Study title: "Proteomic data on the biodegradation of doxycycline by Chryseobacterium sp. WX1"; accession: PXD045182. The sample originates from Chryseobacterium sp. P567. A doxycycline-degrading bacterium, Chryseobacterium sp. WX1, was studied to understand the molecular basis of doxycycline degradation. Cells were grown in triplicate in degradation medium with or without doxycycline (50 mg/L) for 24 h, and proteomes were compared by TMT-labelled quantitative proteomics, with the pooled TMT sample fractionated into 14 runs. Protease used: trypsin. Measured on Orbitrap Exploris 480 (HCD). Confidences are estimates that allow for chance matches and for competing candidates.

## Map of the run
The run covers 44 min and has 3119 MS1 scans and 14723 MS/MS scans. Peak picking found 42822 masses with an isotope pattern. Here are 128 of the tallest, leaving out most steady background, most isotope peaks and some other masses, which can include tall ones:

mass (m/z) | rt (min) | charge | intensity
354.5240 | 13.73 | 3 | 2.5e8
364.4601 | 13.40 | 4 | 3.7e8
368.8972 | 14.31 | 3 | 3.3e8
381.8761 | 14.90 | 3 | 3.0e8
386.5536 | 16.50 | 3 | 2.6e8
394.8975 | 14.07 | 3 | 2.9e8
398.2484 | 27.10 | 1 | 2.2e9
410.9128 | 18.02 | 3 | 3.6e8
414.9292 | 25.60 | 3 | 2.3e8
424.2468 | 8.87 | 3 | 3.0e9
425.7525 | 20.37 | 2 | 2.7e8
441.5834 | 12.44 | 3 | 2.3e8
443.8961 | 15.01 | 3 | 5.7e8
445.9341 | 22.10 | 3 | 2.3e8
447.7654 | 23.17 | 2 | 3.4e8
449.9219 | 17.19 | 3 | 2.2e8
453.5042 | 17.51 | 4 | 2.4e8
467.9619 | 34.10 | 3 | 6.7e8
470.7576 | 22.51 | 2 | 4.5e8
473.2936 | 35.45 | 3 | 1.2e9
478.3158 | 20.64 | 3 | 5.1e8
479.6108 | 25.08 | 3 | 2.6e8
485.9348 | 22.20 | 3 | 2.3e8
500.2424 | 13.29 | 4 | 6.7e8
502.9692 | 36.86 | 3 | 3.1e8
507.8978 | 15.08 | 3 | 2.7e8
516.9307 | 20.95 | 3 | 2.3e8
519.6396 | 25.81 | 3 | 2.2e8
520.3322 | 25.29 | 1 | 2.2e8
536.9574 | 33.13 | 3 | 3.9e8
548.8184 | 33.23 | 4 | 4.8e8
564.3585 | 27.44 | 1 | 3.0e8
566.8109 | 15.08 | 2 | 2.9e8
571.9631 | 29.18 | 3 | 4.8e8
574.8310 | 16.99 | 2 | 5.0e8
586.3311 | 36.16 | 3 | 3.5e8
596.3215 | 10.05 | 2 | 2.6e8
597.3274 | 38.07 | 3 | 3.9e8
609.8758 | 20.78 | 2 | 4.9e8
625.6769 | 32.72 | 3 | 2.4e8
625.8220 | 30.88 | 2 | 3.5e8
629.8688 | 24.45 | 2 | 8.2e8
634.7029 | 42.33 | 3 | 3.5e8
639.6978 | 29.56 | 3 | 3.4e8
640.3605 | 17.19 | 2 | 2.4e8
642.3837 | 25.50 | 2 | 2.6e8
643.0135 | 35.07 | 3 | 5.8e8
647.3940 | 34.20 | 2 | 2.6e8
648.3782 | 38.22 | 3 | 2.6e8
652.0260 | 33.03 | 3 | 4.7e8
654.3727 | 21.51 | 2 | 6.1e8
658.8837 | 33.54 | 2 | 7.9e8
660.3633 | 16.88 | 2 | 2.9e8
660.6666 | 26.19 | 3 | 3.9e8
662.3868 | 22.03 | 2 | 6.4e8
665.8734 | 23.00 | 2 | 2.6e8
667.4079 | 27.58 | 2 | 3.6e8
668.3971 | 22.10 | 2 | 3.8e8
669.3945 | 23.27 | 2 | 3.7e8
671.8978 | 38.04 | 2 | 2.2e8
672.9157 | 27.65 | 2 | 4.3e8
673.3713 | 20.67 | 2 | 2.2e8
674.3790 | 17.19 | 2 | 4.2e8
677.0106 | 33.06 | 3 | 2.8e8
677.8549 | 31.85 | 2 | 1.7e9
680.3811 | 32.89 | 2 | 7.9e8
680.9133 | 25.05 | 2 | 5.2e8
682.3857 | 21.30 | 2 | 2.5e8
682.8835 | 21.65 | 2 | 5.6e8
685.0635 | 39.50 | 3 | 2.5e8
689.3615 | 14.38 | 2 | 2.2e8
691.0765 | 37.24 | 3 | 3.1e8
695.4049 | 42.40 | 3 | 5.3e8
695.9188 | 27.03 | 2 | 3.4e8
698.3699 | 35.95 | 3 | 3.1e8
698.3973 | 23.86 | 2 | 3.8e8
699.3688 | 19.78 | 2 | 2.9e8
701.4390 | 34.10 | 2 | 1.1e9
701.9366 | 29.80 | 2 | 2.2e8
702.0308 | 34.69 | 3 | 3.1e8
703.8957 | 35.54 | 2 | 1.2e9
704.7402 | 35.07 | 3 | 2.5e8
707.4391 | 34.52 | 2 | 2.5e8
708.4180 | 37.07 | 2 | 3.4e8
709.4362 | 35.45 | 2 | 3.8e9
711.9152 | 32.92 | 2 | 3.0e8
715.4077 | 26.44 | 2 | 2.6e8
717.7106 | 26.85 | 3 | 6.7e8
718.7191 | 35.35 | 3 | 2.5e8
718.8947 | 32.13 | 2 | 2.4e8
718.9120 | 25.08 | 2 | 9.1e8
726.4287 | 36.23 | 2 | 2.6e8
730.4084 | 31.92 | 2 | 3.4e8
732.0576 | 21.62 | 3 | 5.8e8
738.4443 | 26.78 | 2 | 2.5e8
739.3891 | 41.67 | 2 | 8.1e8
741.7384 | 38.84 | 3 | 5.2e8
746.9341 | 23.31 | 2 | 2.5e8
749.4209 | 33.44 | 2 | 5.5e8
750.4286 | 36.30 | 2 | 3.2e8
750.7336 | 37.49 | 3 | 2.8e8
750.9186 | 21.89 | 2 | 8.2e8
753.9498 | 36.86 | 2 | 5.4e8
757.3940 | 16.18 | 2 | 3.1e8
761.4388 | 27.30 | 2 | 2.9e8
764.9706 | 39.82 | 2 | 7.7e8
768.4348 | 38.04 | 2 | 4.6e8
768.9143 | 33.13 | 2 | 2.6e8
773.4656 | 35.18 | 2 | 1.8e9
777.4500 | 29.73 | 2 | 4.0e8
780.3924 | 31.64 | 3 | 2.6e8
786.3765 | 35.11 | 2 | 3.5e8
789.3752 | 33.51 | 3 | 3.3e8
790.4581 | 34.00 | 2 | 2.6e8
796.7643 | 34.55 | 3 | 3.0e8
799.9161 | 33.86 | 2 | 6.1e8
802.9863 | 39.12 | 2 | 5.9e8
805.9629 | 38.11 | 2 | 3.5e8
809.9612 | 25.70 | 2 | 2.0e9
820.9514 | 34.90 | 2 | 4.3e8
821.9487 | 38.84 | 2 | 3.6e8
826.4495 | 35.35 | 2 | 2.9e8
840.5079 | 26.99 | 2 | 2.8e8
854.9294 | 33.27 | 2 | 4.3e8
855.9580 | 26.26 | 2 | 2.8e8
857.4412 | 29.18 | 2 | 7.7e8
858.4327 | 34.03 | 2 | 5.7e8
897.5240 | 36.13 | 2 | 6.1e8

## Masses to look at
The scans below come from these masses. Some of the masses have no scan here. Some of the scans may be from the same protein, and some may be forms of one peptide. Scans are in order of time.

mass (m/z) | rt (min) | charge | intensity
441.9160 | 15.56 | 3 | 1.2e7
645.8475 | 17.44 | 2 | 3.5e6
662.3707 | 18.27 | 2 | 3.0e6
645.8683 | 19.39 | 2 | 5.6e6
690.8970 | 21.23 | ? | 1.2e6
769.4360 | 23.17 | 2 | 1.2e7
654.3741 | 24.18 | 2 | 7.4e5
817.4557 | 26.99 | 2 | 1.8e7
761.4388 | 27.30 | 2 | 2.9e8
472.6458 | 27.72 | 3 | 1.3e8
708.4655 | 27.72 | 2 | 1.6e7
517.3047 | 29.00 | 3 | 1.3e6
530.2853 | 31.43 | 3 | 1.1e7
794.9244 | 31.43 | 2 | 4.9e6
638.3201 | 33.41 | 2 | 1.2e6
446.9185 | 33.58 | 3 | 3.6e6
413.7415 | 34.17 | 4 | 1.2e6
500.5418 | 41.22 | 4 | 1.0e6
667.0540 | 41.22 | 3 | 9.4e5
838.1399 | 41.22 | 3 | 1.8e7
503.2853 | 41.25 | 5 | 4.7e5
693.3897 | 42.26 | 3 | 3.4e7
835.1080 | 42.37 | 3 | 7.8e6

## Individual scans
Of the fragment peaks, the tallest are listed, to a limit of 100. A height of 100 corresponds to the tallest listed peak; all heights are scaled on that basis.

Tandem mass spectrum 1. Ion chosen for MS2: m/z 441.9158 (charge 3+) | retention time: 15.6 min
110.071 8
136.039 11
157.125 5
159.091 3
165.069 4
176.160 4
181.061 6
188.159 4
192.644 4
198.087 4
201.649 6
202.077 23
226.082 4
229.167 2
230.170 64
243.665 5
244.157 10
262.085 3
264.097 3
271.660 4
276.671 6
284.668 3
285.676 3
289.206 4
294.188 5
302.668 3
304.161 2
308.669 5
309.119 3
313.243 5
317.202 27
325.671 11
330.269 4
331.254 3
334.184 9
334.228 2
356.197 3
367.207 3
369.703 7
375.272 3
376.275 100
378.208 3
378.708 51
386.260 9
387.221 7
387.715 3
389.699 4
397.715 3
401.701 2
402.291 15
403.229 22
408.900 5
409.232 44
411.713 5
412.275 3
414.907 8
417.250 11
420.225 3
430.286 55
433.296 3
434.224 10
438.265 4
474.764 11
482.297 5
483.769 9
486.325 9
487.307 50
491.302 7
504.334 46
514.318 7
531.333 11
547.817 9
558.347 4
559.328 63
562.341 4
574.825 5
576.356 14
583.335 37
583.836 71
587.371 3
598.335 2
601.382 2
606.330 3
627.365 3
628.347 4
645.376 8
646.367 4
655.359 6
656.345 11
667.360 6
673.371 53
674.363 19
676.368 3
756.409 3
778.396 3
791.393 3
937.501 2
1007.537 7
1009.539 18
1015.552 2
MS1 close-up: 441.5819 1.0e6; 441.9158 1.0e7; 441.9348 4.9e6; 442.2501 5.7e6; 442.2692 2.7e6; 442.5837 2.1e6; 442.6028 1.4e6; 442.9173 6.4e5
Peptide: (tmt)-SIENM(ox)QK(tmt), 0.99
From: Trigger factor (EU348_05580, A0A411DK03, Chryseobacterium indologenes)
Labelled peaks:
ion	m/z
whole tag	230.170
y2-NH3++	244.157
a1	289.206
b1	317.202
y1	376.275
a2	402.291
b2-H2O	412.275
b2	430.286
y2-H2O	486.325
y2-NH3	487.307
y2	504.334
a3	531.333
b3	559.328
y3-CH4SO	587.371
a4	645.376
b4-H2O	655.359
b4-NH3	656.345
b4	673.371
b5-CH4SO	756.409
y6	1007.537

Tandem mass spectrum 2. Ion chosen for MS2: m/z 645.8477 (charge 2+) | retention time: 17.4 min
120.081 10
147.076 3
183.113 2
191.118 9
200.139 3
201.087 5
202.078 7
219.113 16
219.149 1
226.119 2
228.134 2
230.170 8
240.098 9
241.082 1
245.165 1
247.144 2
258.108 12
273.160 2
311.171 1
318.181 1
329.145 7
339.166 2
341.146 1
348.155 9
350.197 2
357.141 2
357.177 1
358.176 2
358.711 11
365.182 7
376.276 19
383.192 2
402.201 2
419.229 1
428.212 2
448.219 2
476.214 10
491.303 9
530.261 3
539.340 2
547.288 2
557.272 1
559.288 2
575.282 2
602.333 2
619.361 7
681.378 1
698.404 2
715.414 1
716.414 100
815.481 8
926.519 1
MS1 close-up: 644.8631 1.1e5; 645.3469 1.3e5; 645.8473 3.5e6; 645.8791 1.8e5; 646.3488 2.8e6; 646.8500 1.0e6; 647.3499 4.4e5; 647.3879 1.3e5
Peptide: FAEQVPQDK(tmt), 0.99
From: Trigger factor (EU348_05580, A0A411DK03, Chryseobacterium indologenes)
Labelled peaks:
ion	m/z
immonium F	120.081
a2	191.118
int QV-CO	200.139
int AE	201.087
b2	219.113
int PQ	226.119
int QV	228.134
whole tag	230.170
int EQ-H2O	240.098
int EQ	258.108
int AEQ	329.145
int EQV-H2O	339.166
int PQD	341.146
b3	348.155
y4-NH3++	350.197
int EQV	357.177
y4++	358.711
y1	376.276
int AEQV	428.212
a4	448.219
b4	476.214
y2	491.303
a5	547.288
b5-H2O	557.272
b5	575.282
y3-NH3	602.333
y3	619.361
y4-H2O	698.404
y4	716.414
y5	815.481
y6-NH3	926.519

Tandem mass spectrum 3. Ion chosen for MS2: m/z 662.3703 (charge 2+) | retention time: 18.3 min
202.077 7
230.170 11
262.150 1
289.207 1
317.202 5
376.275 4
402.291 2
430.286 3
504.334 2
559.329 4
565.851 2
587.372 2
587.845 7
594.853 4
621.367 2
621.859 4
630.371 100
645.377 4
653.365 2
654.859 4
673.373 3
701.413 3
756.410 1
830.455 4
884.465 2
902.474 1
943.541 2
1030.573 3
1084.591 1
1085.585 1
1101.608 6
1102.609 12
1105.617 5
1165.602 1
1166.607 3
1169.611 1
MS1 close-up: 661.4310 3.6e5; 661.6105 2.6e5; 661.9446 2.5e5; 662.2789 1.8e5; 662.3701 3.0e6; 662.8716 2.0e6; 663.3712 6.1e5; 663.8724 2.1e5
The same neutral mass as scan 1, at another charge, but 3 min later. The peaks in common include that scan's b1, b2, b3, b4, y1 and y2.
Peptide: (tmt)-SIENM(ox)QK(tmt), 0.90
From: Trigger factor (EU348_05580, A0A411DK03, Chryseobacterium indologenes)
Labelled peaks:
ion	m/z
whole tag	230.170
a1	289.207
b1	317.202
y1	376.275
a2	402.291
b2	430.286
y2	504.334
b3	559.329
y3-CH4SO	587.372
precursor-CH4SO++	630.371
a4	645.377
precursor-H2O++	653.365
b4	673.373
y4-CH4SO	701.413
b5-CH4SO	756.410
y5-CH4SO	830.455
b6-CH4SO	884.465
y6-CH4SO	943.541

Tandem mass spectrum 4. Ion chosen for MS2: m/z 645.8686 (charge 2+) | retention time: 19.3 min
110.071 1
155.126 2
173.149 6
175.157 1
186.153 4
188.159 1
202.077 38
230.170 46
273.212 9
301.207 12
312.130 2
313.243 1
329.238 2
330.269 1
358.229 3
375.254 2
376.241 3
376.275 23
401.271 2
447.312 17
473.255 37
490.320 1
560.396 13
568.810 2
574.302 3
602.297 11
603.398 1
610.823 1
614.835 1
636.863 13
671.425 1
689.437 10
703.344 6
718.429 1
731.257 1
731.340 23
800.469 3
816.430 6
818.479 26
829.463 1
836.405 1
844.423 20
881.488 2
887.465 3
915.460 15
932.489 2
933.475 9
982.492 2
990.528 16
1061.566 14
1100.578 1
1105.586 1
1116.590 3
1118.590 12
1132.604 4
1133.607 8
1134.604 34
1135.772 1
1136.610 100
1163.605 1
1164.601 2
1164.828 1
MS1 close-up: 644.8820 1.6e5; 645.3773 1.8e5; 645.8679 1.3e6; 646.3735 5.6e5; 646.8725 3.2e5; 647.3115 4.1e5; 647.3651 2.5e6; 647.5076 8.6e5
Peptide: (tmt)-AGDEELAK(tmt), 0.99
From: Trigger factor (EU348_05580, A0A411DK03, Chryseobacterium indologenes)
Labelled peaks:
ion	m/z
whole tag	230.170
a1	273.212
b1	301.207
b2	358.229
y1	376.275
y2	447.312
b3	473.255
y3	560.396
a4	574.302
b4	602.297
precursor-H2O++	636.863
y4-H2O	671.425
y4	689.437
a5	703.344
b5	731.340
y5-H2O	800.469
a6	816.430
y5	818.479
b6	844.423
a7	887.465
b7	915.460
y7	990.528

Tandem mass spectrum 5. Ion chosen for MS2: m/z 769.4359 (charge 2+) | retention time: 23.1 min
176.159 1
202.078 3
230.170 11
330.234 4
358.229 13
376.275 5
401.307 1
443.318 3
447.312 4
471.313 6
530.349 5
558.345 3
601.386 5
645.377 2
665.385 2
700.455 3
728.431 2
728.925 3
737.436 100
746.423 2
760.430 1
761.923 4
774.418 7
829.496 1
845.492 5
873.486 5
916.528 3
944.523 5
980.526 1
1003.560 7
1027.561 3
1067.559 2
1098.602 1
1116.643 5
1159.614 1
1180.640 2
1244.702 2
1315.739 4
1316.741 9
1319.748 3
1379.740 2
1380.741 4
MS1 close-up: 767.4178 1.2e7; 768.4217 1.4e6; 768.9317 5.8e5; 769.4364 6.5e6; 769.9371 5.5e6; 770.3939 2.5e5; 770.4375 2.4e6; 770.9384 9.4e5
Peptide: (tmt)-QISSEVAM(ox)AK(tmt), 0.99
From: Trigger factor (EU348_05580, A0A411DK03, Chryseobacterium indologenes)
Labelled peaks:
ion	m/z
whole tag	230.170
a1	330.234
b1	358.229
y1	376.275
a2	443.318
y2	447.312
b2	471.313
a3	530.349
b3	558.345
y4-CH4SO	601.386
b4	645.377
y4	665.385
y5-CH4SO	700.455
precursor-CH4SO++	737.436
a5	746.423
precursor-H2O++	760.430
b5	774.418
y6-CH4SO	829.496
a6	845.492
b6	873.486
a7	916.528
b7	944.523
y7	980.526
y8-CH4SO	1003.560
b8-CH4SO	1027.561
y8	1067.559
b9-CH4SO	1098.602
y9-CH4SO	1116.643
y9	1180.640

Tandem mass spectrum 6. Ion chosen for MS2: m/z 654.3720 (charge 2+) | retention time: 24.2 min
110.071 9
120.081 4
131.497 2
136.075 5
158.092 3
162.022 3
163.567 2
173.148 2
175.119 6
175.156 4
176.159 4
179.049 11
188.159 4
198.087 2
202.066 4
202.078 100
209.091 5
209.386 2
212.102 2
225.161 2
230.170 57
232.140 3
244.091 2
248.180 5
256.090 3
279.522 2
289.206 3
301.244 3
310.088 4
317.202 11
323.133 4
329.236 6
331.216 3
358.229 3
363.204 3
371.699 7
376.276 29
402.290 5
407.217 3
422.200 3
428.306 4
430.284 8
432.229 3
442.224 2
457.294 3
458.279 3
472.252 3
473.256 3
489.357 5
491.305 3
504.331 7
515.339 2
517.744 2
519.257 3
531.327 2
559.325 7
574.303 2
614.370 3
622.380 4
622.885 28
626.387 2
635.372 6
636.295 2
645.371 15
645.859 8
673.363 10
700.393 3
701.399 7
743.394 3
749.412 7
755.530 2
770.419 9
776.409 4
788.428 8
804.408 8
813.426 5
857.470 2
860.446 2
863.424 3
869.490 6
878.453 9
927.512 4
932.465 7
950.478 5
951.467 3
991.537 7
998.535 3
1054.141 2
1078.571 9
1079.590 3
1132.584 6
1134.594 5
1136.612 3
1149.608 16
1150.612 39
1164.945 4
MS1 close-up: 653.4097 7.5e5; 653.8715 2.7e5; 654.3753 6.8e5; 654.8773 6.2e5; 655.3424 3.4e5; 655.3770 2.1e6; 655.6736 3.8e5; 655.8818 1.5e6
Relative to scan 1, this peptide measures about 16.00 Da lighter. Shared peaks include scan 1's b1, b2, b3, b4, y1 and y2. Moved by the same mass: scan 1's y6 to 991.537.
Peptide: (tmt)-SIENMQK(tmt), 0.99
From: Trigger factor (EU348_05580, A0A411DK03, Chryseobacterium indologenes)
Labelled peaks:
ion	m/z
whole tag	230.170
a1	289.206
b1	317.202
y1	376.276
a2	402.290
b2	430.284
y2	504.331
a3	531.327
b3	559.325
y3	635.372
a4	645.371
precursor-NH3++	645.859
b4	673.363
y4	749.412
a5	776.409
b5	804.408
y5-H2O	860.446
y5	878.453
b6	932.465
y6	991.537

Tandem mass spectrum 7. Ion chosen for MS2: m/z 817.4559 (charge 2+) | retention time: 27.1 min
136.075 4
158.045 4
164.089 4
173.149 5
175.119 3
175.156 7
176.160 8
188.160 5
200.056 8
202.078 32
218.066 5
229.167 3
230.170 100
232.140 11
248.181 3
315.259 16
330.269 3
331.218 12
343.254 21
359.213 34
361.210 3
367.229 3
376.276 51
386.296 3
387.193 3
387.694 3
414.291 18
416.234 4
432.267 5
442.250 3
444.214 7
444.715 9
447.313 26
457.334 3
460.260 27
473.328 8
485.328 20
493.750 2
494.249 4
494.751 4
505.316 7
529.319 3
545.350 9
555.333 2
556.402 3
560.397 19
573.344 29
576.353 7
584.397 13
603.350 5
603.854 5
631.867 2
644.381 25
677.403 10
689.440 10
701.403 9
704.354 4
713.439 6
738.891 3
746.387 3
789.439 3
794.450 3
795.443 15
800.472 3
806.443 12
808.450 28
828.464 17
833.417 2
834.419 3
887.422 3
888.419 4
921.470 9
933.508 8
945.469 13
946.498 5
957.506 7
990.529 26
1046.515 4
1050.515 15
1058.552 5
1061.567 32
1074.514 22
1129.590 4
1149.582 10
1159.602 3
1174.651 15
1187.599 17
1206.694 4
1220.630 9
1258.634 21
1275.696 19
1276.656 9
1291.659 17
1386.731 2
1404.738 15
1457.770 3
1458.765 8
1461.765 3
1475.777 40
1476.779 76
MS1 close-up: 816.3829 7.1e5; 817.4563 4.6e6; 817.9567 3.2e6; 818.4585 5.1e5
Compared with scan 4, the neutral mass is about 343.17 Da heavier. Shared peaks include that scan's y1, y2, y3, y4 and y7. Shifted by that mass: scan 4's b1 to 644.381 (b4 here), b2 to 701.403 (b5 here), b4 to 945.469 (b7 here), b5 to 1074.514 (b8 here), b6 to 1187.599 (b9 here).
Peptide: (tmt)-ETLAGDEELAK(tmt), 0.99
From: Trigger factor (EU348_05580, A0A411DK03, Chryseobacterium indologenes)
Labelled peaks:
ion	m/z
whole tag	230.170
a1	331.218
b1	359.213
y1	376.276
a2	432.267
b2-H2O	442.250
y2	447.313
b2	460.260
a3	545.350
b3-H2O	555.333
y3	560.397
b3	573.344
b4	644.381
y4	689.440
b5	701.403
y5-H2O	800.472
precursor-H2O++	808.450
y6	933.508
b7	945.469
y7	990.529
a8	1046.515
y8	1061.567
b8	1074.514
a9	1159.602
y9	1174.651
b9	1187.599
b10	1258.634
y10	1275.696

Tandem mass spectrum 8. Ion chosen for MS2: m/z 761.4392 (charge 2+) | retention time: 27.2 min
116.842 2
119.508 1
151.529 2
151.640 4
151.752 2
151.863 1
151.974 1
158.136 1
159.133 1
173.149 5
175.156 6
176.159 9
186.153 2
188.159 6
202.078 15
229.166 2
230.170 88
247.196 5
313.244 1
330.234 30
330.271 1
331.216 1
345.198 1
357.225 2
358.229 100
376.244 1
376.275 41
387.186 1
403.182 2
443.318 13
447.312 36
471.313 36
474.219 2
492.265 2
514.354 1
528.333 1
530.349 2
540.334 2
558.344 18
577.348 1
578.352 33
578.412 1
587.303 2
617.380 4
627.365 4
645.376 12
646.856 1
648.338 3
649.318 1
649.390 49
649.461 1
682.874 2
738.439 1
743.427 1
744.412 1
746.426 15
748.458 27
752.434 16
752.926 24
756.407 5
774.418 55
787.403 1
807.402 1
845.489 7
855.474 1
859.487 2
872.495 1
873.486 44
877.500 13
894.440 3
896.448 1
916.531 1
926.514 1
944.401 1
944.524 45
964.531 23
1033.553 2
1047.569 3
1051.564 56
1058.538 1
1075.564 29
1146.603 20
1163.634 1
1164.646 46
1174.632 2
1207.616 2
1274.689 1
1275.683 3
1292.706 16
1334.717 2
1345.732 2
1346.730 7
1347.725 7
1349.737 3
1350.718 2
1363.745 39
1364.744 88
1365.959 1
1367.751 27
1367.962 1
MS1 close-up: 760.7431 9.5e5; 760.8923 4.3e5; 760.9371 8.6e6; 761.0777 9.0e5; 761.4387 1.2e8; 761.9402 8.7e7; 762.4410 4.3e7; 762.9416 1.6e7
Against scan 5, this peptide measures about 15.99 Da lighter. Recurring here: scan 5's b2, b3, b4, b5, b6, b7, y1 and y2. Moved by the same mass: that scan's y4 to 649.390, y7 to 964.531, y8 to 1051.564, y9 to 1164.646.
Peptide: (tmt)-QISSEVAMAK(tmt), 0.99
From: Trigger factor (EU348_05580, A0A411DK03, Chryseobacterium indologenes)
Labelled peaks:
ion	m/z
whole tag	230.170
a1	330.234
b1	358.229
y1	376.275
int SEVA	387.186
int SSEV	403.182
a2	443.318
y2	447.312
b2	471.313
a3	530.349
b3-H2O	540.334
b3	558.344
y3	578.352
a4	617.380
b4-H2O	627.365
b4	645.376
y4	649.390
a5	746.426
y5	748.458
precursor-H2O++	752.434
precursor-NH3++	752.926
b5-H2O	756.407
b5	774.418
a6	845.489
b6-H2O	855.474
y6-H2O	859.487
b6	873.486
y6	877.500
a7	916.531
b7-H2O	926.514
b7	944.524
y7	964.531
y8-H2O	1033.553
a8	1047.569
y8	1051.564
b8-NH3	1058.538
b8	1075.564
b9	1146.603
y9	1164.646

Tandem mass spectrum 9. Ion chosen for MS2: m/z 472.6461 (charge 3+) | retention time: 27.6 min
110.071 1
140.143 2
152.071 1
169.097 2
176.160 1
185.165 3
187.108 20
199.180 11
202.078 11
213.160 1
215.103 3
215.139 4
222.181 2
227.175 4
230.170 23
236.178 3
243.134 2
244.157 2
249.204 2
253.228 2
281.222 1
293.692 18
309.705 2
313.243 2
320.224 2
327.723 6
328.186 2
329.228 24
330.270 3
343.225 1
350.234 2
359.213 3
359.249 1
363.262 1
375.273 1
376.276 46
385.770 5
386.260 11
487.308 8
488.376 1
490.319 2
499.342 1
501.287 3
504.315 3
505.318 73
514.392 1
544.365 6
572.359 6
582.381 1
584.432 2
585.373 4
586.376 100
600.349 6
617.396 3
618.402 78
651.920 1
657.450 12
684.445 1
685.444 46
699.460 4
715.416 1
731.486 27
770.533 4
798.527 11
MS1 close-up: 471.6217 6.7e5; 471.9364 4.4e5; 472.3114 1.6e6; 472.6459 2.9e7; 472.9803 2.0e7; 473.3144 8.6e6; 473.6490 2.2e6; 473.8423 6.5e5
Peptide: LK(tmt)DVILEK(tmt), 0.99
From: Trigger factor (EU348_05580, A0A411DK03, Chryseobacterium indologenes)
Labelled peaks:
ion	m/z
int VI-CO	185.165
int DV-CO	187.108
int VI	213.160
int DV	215.103
int LE-CO	215.139
b2-H2O++	227.175
whole tag	230.170
b2++	236.178
int LE	243.134
y2-H2O++	244.157
b3++	293.692
y3++	309.705
int DVI	328.186
b4++	343.225
y1-NH3	359.249
y1	376.276
y2-H2O	487.308
y2	505.318
int K(tmt)DV	572.359
b3	586.376
y3	618.402
y7++	651.920
a4	657.450
b4	685.444
y4	731.486
a5	770.533
b5	798.527

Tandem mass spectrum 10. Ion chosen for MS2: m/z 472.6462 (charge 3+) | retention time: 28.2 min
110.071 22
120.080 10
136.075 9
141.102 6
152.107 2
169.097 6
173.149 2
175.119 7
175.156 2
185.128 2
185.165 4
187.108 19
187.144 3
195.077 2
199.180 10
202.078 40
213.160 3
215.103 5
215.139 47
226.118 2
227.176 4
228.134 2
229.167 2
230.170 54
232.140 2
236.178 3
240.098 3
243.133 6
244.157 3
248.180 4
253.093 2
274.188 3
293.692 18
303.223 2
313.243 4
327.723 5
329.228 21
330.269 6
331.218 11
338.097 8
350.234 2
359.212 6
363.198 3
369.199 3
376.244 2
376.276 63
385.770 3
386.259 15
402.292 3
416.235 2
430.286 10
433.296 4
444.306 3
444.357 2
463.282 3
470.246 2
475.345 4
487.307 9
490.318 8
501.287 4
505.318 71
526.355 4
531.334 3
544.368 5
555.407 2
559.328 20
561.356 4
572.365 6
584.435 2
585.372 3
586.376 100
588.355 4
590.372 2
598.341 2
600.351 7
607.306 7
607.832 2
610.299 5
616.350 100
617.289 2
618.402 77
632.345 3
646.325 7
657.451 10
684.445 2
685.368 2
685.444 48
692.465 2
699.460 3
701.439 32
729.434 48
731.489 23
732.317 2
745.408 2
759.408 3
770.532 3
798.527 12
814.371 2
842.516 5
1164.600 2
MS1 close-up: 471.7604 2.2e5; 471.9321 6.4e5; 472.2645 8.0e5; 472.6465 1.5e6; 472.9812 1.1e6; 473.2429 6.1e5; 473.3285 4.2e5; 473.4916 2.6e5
Same precursor as scan 9. The peaks in common include scan 9's b3, b3++, b4, b5, y1, y2, y3 and y4.
Peptide: LK(tmt)DVILEK(tmt), 0.99
From: Trigger factor (EU348_05580, A0A411DK03, Chryseobacterium indologenes)
Labelled peaks:
ion	m/z
b2-H2O++	227.176
whole tag	230.170
b2++	236.178
y2-H2O++	244.157
b3++	293.692
y1	376.276
y2-H2O	487.307
y2	505.318
b3	586.376
y3	618.402
a4	657.451
b4	685.444
y4	731.489
a5	770.532
b5	798.527

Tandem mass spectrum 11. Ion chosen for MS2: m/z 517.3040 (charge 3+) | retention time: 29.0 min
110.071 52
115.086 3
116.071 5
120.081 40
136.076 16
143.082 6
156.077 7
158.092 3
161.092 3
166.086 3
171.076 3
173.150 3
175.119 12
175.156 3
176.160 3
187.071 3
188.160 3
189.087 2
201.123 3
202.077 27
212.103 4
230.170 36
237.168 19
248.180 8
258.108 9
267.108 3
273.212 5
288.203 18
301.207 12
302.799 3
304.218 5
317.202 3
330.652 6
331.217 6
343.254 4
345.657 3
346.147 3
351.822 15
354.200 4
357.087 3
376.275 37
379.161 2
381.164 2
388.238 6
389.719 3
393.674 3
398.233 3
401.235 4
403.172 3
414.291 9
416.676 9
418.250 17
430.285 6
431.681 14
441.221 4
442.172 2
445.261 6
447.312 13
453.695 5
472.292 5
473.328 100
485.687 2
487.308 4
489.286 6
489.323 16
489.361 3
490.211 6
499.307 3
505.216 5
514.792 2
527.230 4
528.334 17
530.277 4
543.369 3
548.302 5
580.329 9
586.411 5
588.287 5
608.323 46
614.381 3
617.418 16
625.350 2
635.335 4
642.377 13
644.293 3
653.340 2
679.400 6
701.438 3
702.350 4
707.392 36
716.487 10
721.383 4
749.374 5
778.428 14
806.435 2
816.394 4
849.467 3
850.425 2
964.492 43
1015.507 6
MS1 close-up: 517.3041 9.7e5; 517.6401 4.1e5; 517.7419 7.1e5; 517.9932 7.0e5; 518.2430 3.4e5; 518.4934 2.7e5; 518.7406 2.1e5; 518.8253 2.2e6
Peptide: (tmt)-TGGYVAADIPK(tmt), 0.99
From: Transporter (AOB46_03040, A0A0N0ZYV5, Chryseobacterium indologenes)
Labelled peaks:
ion	m/z
immonium Y	136.076
whole tag	230.170
y2++	237.168
int AAD	258.108
b1	331.217
y1	376.275
b2	388.238
b3	445.261
y2	473.328
a4	580.329
y3	586.411
b4	608.323
a5	679.400
y4	701.438
b5	707.392
b6	778.428
b7	849.467
b8	964.492

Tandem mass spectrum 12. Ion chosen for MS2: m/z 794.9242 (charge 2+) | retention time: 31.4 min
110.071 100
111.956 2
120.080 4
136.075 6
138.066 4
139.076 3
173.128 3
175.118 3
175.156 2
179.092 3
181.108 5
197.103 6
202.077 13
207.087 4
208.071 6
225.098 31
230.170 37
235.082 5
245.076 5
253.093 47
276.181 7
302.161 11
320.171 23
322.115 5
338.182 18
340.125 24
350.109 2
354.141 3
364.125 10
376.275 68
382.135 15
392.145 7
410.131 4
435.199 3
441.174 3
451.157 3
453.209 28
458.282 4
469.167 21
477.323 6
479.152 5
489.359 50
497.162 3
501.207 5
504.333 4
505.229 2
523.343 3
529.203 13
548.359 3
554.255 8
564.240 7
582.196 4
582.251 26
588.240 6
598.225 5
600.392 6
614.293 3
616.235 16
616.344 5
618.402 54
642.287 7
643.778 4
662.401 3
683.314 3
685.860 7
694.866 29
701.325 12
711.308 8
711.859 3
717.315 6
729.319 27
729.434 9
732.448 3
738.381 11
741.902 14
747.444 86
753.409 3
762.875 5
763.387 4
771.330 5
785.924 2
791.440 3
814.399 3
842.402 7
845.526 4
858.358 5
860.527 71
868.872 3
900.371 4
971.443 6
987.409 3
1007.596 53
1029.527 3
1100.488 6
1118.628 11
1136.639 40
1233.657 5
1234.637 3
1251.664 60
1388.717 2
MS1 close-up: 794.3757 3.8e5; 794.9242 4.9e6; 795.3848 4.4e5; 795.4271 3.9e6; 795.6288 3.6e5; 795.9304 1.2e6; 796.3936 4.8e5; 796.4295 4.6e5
Peptide: ISHDEFLEELK(tmt), 0.99
From: Trigger factor (EU348_05580, A0A411DK03, Chryseobacterium indologenes)
Labelled peaks:
ion	m/z
immonium H	110.071
immonium F	120.080
a2	173.128
int SH-CO	197.103
int SH-H2O	207.087
int SH	225.098
whole tag	230.170
int DE	245.076
int HD	253.093
b3-H2O	320.171
int SHD-H2O	322.115
b3	338.182
int SHD	340.125
int HDE-H2O	364.125
y1	376.275
int HDE	382.135
int DEF	392.145
b4-H2O	435.199
b4	453.209
int SHDE	469.167
y2	489.359
int DEFL	505.229
int HDEF	529.203
a5	554.255
b5-H2O	564.240
b5	582.251
y3-H2O	600.392
y3	618.402
y9-H2O++	685.860
y9++	694.866
a6	701.325
b6-H2O	711.308
b6	729.319
y4-H2O	729.434
y10++	738.381
y4	747.444
precursor-H2O++	785.924
b7	842.402
y5	860.527
b8	971.443
y6	1007.596
b9	1100.488
y7-H2O	1118.628
y7	1136.639
y8-H2O	1233.657
y8-NH3	1234.637
y8	1251.664
y9	1388.717

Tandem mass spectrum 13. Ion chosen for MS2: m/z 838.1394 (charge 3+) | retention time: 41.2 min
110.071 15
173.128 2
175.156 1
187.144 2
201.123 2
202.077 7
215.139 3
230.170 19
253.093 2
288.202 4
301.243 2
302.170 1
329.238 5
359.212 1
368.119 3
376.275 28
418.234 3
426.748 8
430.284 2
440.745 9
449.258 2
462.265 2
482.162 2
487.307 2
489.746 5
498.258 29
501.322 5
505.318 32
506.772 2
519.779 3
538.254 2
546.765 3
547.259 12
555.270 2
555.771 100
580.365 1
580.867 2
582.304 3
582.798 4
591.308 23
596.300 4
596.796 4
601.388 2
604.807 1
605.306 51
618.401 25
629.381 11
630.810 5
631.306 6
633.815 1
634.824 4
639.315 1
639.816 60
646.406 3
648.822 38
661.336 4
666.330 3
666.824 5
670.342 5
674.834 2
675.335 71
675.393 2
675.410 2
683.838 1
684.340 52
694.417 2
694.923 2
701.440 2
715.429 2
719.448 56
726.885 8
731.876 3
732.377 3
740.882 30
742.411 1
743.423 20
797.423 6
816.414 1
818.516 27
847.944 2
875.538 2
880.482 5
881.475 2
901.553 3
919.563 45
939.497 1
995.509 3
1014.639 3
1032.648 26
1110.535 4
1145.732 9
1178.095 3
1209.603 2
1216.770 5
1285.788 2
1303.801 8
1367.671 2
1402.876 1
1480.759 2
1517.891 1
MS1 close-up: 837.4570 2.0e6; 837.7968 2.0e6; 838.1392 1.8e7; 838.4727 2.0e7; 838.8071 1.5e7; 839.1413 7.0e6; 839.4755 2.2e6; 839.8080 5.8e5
Peptide: (tmt)-VTAQNHDDVSALLTVTLEK(tmt), 0.99
From: Trigger factor (EU348_05580, A0A411DK03, Chryseobacterium indologenes)
Labelled peaks:
ion	m/z
immonium H	110.071
int TV-CO	173.128
int LT-CO	187.144
int TV	201.123
int LT	215.139
whole tag	230.170
int HD	253.093
a1	301.243
int TVT	302.170
b1	329.238
int HDD	368.119
y1	376.275
b2	430.284
b6++	440.745
int NHDD	482.162
y2-H2O	487.307
b7-NH3++	489.746
b7++	498.258
b3	501.322
y2	505.318
b8-H2O++	546.765
b8-NH3++	547.259
b8++	555.771
b9-H2O++	596.300
b9-NH3++	596.796
a4	601.388
b9++	605.306
y3	618.401
b4	629.381
b10-H2O++	639.816
b10++	648.822
b11-H2O++	675.335
b11++	684.340
y4-H2O	701.440
a5	715.429
y4	719.448
b12-H2O++	731.876
b12-H2O++ iso1	732.377
b12++	740.882
b5	743.423
b13++	797.423
y5	818.516
b14++	847.944
b6	880.482
y6-H2O	901.553
y6	919.563
b16-NH3++	939.497
b7	995.509
y7-H2O	1014.639
y7	1032.648
b8	1110.535
y8	1145.732
b9	1209.603
y9	1216.770
y10-H2O	1285.788
y10	1303.801
b11	1367.671
y11	1402.876
b12	1480.759
y12	1517.891

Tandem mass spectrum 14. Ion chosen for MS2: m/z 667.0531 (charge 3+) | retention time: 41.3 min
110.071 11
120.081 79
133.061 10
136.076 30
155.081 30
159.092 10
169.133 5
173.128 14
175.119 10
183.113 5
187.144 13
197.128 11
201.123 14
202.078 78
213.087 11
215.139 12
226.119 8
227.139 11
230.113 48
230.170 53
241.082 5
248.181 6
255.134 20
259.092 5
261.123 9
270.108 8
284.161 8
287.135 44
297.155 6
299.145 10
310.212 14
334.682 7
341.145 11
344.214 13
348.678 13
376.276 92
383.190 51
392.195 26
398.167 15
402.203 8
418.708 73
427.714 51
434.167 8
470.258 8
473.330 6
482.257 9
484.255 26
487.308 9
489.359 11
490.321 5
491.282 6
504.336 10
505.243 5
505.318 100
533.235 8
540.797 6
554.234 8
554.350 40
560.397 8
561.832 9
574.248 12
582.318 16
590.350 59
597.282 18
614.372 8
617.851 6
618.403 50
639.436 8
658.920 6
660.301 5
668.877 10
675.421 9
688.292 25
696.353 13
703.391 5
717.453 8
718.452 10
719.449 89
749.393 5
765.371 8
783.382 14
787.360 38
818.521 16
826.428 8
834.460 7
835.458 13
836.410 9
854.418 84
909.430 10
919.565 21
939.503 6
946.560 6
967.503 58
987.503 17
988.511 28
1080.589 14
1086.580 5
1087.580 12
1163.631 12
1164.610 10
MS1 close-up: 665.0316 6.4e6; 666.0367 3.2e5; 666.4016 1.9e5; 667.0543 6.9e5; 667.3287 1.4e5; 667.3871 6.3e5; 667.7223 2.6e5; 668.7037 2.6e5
Compared with scan 13, the neutral mass is about 513.26 Da lighter. The two peak together, so the shorter may have broken off the longer in the ion source. The peaks in common include scan 13's y1, y2, y3, y4, y5 and y6. Moved by the same mass, divided by the ion's charge: scan 13's b7 to 482.257 (b2 here), b8 to 597.282 (b3 here), b8++ to 299.145 (b3++ here), b9 to 696.353 (b4 here), b9++ to 348.678 (b4++ here).
Peptide: (tmt)-HDDVSALLTVTLEK(tmt), 0.99
From: Trigger factor (EU348_05580, A0A411DK03, Chryseobacterium indologenes)
Labelled peaks:
ion	m/z
immonium H	110.071
int TV-CO	173.128
int TV-H2O	183.113
int LT-CO	187.144
int LT-H2O	197.128
int TV	201.123
int LT	215.139
whole tag	230.170
b3++	299.145
b4++	348.678
y1	376.276
b5-H2O++	383.190
b5++	392.195
b6-H2O++	418.708
b6++	427.714
b2	482.257
b7++	484.255
y2-H2O	487.308
y2	505.318
b8++	540.797
b9-H2O++	582.318
b3	597.282
y3	618.403
b4	696.353
y4	719.449
b5-H2O	765.371
b5	783.382
y5	818.521
a6	826.428
b6-H2O	836.410
b6	854.418
y6	919.565
a7	939.503
b7	967.503
b8	1080.589
b9-H2O	1163.631

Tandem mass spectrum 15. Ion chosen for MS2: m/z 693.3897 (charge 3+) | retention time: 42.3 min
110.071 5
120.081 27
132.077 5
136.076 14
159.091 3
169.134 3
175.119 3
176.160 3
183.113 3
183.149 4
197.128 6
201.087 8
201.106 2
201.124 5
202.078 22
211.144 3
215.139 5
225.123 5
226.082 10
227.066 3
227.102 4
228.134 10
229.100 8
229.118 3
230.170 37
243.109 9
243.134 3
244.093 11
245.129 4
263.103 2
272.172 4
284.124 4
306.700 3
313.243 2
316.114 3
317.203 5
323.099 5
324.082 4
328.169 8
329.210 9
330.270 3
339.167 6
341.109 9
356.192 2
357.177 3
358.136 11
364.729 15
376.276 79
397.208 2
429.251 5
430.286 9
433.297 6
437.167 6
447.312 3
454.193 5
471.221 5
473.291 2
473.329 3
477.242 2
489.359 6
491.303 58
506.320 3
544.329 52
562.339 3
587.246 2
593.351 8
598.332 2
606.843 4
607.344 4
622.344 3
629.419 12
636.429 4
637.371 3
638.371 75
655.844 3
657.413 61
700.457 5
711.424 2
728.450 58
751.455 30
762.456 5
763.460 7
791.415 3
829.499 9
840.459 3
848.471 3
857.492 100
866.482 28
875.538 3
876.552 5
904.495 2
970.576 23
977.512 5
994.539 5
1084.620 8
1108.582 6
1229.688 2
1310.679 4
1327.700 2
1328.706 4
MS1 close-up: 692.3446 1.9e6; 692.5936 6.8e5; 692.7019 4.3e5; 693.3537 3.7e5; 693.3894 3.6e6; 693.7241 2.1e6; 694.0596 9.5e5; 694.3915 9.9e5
Peptide: (tmt)-SLNLAELNQDLFDK(tmt), 0.99
From: Trigger factor (EU348_05580, A0A411DK03, Chryseobacterium indologenes)
Labelled peaks:
ion	m/z
immonium F	120.081
int AE	201.087
int DL-CO	201.124
int EL-CO	215.139
int EL-H2O	225.123
int LN	228.134
int DL	229.118
whole tag	230.170
int NQ	243.109
int EL	243.134
int QD	244.093
int FD	263.103
b1	317.203
int ELN-H2O	339.167
int LNQ	356.192
int ELN	357.177
int NQD	358.136
y1	376.276
b2	430.286
int LNQD	471.221
y2-H2O	473.291
y2	491.303
b3	544.329
a4	629.419
y3	638.371
b4	657.413
a5	700.457
b5-NH3	711.424
b5	728.450
y4	751.455
a6	829.499
b6-NH3	840.459
y5-H2O	848.471
b6	857.492
y5	866.482
b7	970.576
y6-NH3	977.512
y6	994.539
b8	1084.620
y7	1108.582
b10-NH3	1310.679
b10	1327.700
b10 iso1	1328.706

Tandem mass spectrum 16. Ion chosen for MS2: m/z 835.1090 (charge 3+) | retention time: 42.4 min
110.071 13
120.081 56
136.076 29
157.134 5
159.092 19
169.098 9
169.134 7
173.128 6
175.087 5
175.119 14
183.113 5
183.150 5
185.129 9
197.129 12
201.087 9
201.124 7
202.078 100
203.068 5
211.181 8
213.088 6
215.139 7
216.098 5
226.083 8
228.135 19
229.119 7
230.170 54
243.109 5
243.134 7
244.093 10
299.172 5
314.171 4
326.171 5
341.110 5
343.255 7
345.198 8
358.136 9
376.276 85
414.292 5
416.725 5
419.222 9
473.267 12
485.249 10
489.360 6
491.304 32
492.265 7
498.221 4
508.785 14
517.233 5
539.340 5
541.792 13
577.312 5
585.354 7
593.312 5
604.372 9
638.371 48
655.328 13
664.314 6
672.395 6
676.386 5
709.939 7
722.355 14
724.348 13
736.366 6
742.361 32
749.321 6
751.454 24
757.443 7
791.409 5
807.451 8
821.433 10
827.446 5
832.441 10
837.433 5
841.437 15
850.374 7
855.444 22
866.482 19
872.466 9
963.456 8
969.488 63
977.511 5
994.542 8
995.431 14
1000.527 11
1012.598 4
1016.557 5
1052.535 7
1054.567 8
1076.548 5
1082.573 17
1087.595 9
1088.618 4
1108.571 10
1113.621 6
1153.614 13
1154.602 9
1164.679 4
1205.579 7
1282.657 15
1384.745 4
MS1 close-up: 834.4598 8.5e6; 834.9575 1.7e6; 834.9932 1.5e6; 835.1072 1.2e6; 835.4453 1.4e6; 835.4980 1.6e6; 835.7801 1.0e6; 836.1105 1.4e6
Relative to scan 15, the neutral mass is about 425.16 Da heavier. The peaks in common include that scan's y1, y2, y3, y4, y5 and y6. Shifted by that mass: that scan's b1 to 742.361 (b4 here), b2 to 855.444 (b5 here), b3 to 969.488 (b6 here), b4 to 1082.573 (b7 here), b5 to 1153.614 (b8 here).
Peptide: (tmt)-DFYSLNLAELNQDLFDK(tmt), 0.99
From: Trigger factor (EU348_05580, A0A411DK03, Chryseobacterium indologenes)
Labelled peaks:
ion	m/z
immonium F	120.081
immonium Y	136.076
int LA-CO	157.134
int SL-CO	173.128
int SL-H2O	183.113
int LA	185.129
int AE	201.087
int SL	201.124
int EL-CO	215.139
int QD-CO	216.098
int LN	228.135
int DL	229.119
whole tag	230.170
int NQ	243.109
int EL	243.134
int QD	244.093
int NLA	299.172
int LAE	314.171
b1	345.198
int NQD	358.136
y1	376.276
y2	491.304
b2	492.265
y3	638.371
b3	655.328
b4-H2O	724.348
b4	742.361
y4	751.454
a5	827.446
b5-H2O	837.433
b5	855.444
y5	866.482
b6	969.488
y6-NH3	977.511
y6	994.542
b7	1082.573
b8	1153.614
b9	1282.657

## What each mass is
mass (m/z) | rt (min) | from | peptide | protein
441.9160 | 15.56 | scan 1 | (tmt)-SIENM(ox)QK(tmt) | Trigger factor (A0A411DK03)
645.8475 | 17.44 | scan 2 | FAEQVPQDK(tmt) | Trigger factor (A0A411DK03)
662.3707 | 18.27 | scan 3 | (tmt)-SIENM(ox)QK(tmt) | Trigger factor (A0A411DK03)
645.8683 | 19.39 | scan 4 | (tmt)-AGDEELAK(tmt) | Trigger factor (A0A411DK03)
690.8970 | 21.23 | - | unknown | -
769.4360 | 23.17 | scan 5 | (tmt)-QISSEVAM(ox)AK(tmt) | Trigger factor (A0A411DK03)
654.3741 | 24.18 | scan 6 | (tmt)-SIENMQK(tmt) | Trigger factor (A0A411DK03)
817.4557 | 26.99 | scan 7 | (tmt)-ETLAGDEELAK(tmt) | Trigger factor (A0A411DK03)
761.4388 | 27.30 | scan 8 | (tmt)-QISSEVAMAK(tmt) | Trigger factor (A0A411DK03)
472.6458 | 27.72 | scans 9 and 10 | LK(tmt)DVILEK(tmt) | Trigger factor (A0A411DK03)
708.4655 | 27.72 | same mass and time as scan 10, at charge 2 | LK(tmt)DVILEK(tmt) | Trigger factor (A0A411DK03)
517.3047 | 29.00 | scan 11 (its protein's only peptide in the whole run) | (tmt)-TGGYVAADIPK(tmt) | Transporter (A0A0N0ZYV5) (rests on one peptide)
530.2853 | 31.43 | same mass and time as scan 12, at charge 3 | ISHDEFLEELK(tmt) | Trigger factor (A0A411DK03)
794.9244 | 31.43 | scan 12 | ISHDEFLEELK(tmt) | Trigger factor (A0A411DK03)
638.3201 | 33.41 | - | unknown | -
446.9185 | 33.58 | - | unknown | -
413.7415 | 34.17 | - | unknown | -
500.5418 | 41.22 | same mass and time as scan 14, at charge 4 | (tmt)-HDDVSALLTVTLEK(tmt) | Trigger factor (A0A411DK03)
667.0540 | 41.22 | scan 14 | (tmt)-HDDVSALLTVTLEK(tmt) | Trigger factor (A0A411DK03)
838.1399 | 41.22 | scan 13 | (tmt)-VTAQNHDDVSALLTVTLEK(tmt) | Trigger factor (A0A411DK03)
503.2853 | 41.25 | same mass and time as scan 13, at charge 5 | (tmt)-VTAQNHDDVSALLTVTLEK(tmt) | Trigger factor (A0A411DK03)
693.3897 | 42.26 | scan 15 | (tmt)-SLNLAELNQDLFDK(tmt) | Trigger factor (A0A411DK03)
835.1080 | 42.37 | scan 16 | (tmt)-DFYSLNLAELNQDLFDK(tmt) | Trigger factor (A0A411DK03)

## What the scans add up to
- Scans 1, 2, 3, 4, 5, 6, 7, 8, 9, 10, 12, 13, 14, 15 and 16: 11 peptides of Trigger factor (EU348_05580, A0A411DK03, Chryseobacterium indologenes). These scans cover residues 3-21, 141-147, 149-157, 214-224, 247-263, 408-425 and 433-443 of its 444 residues.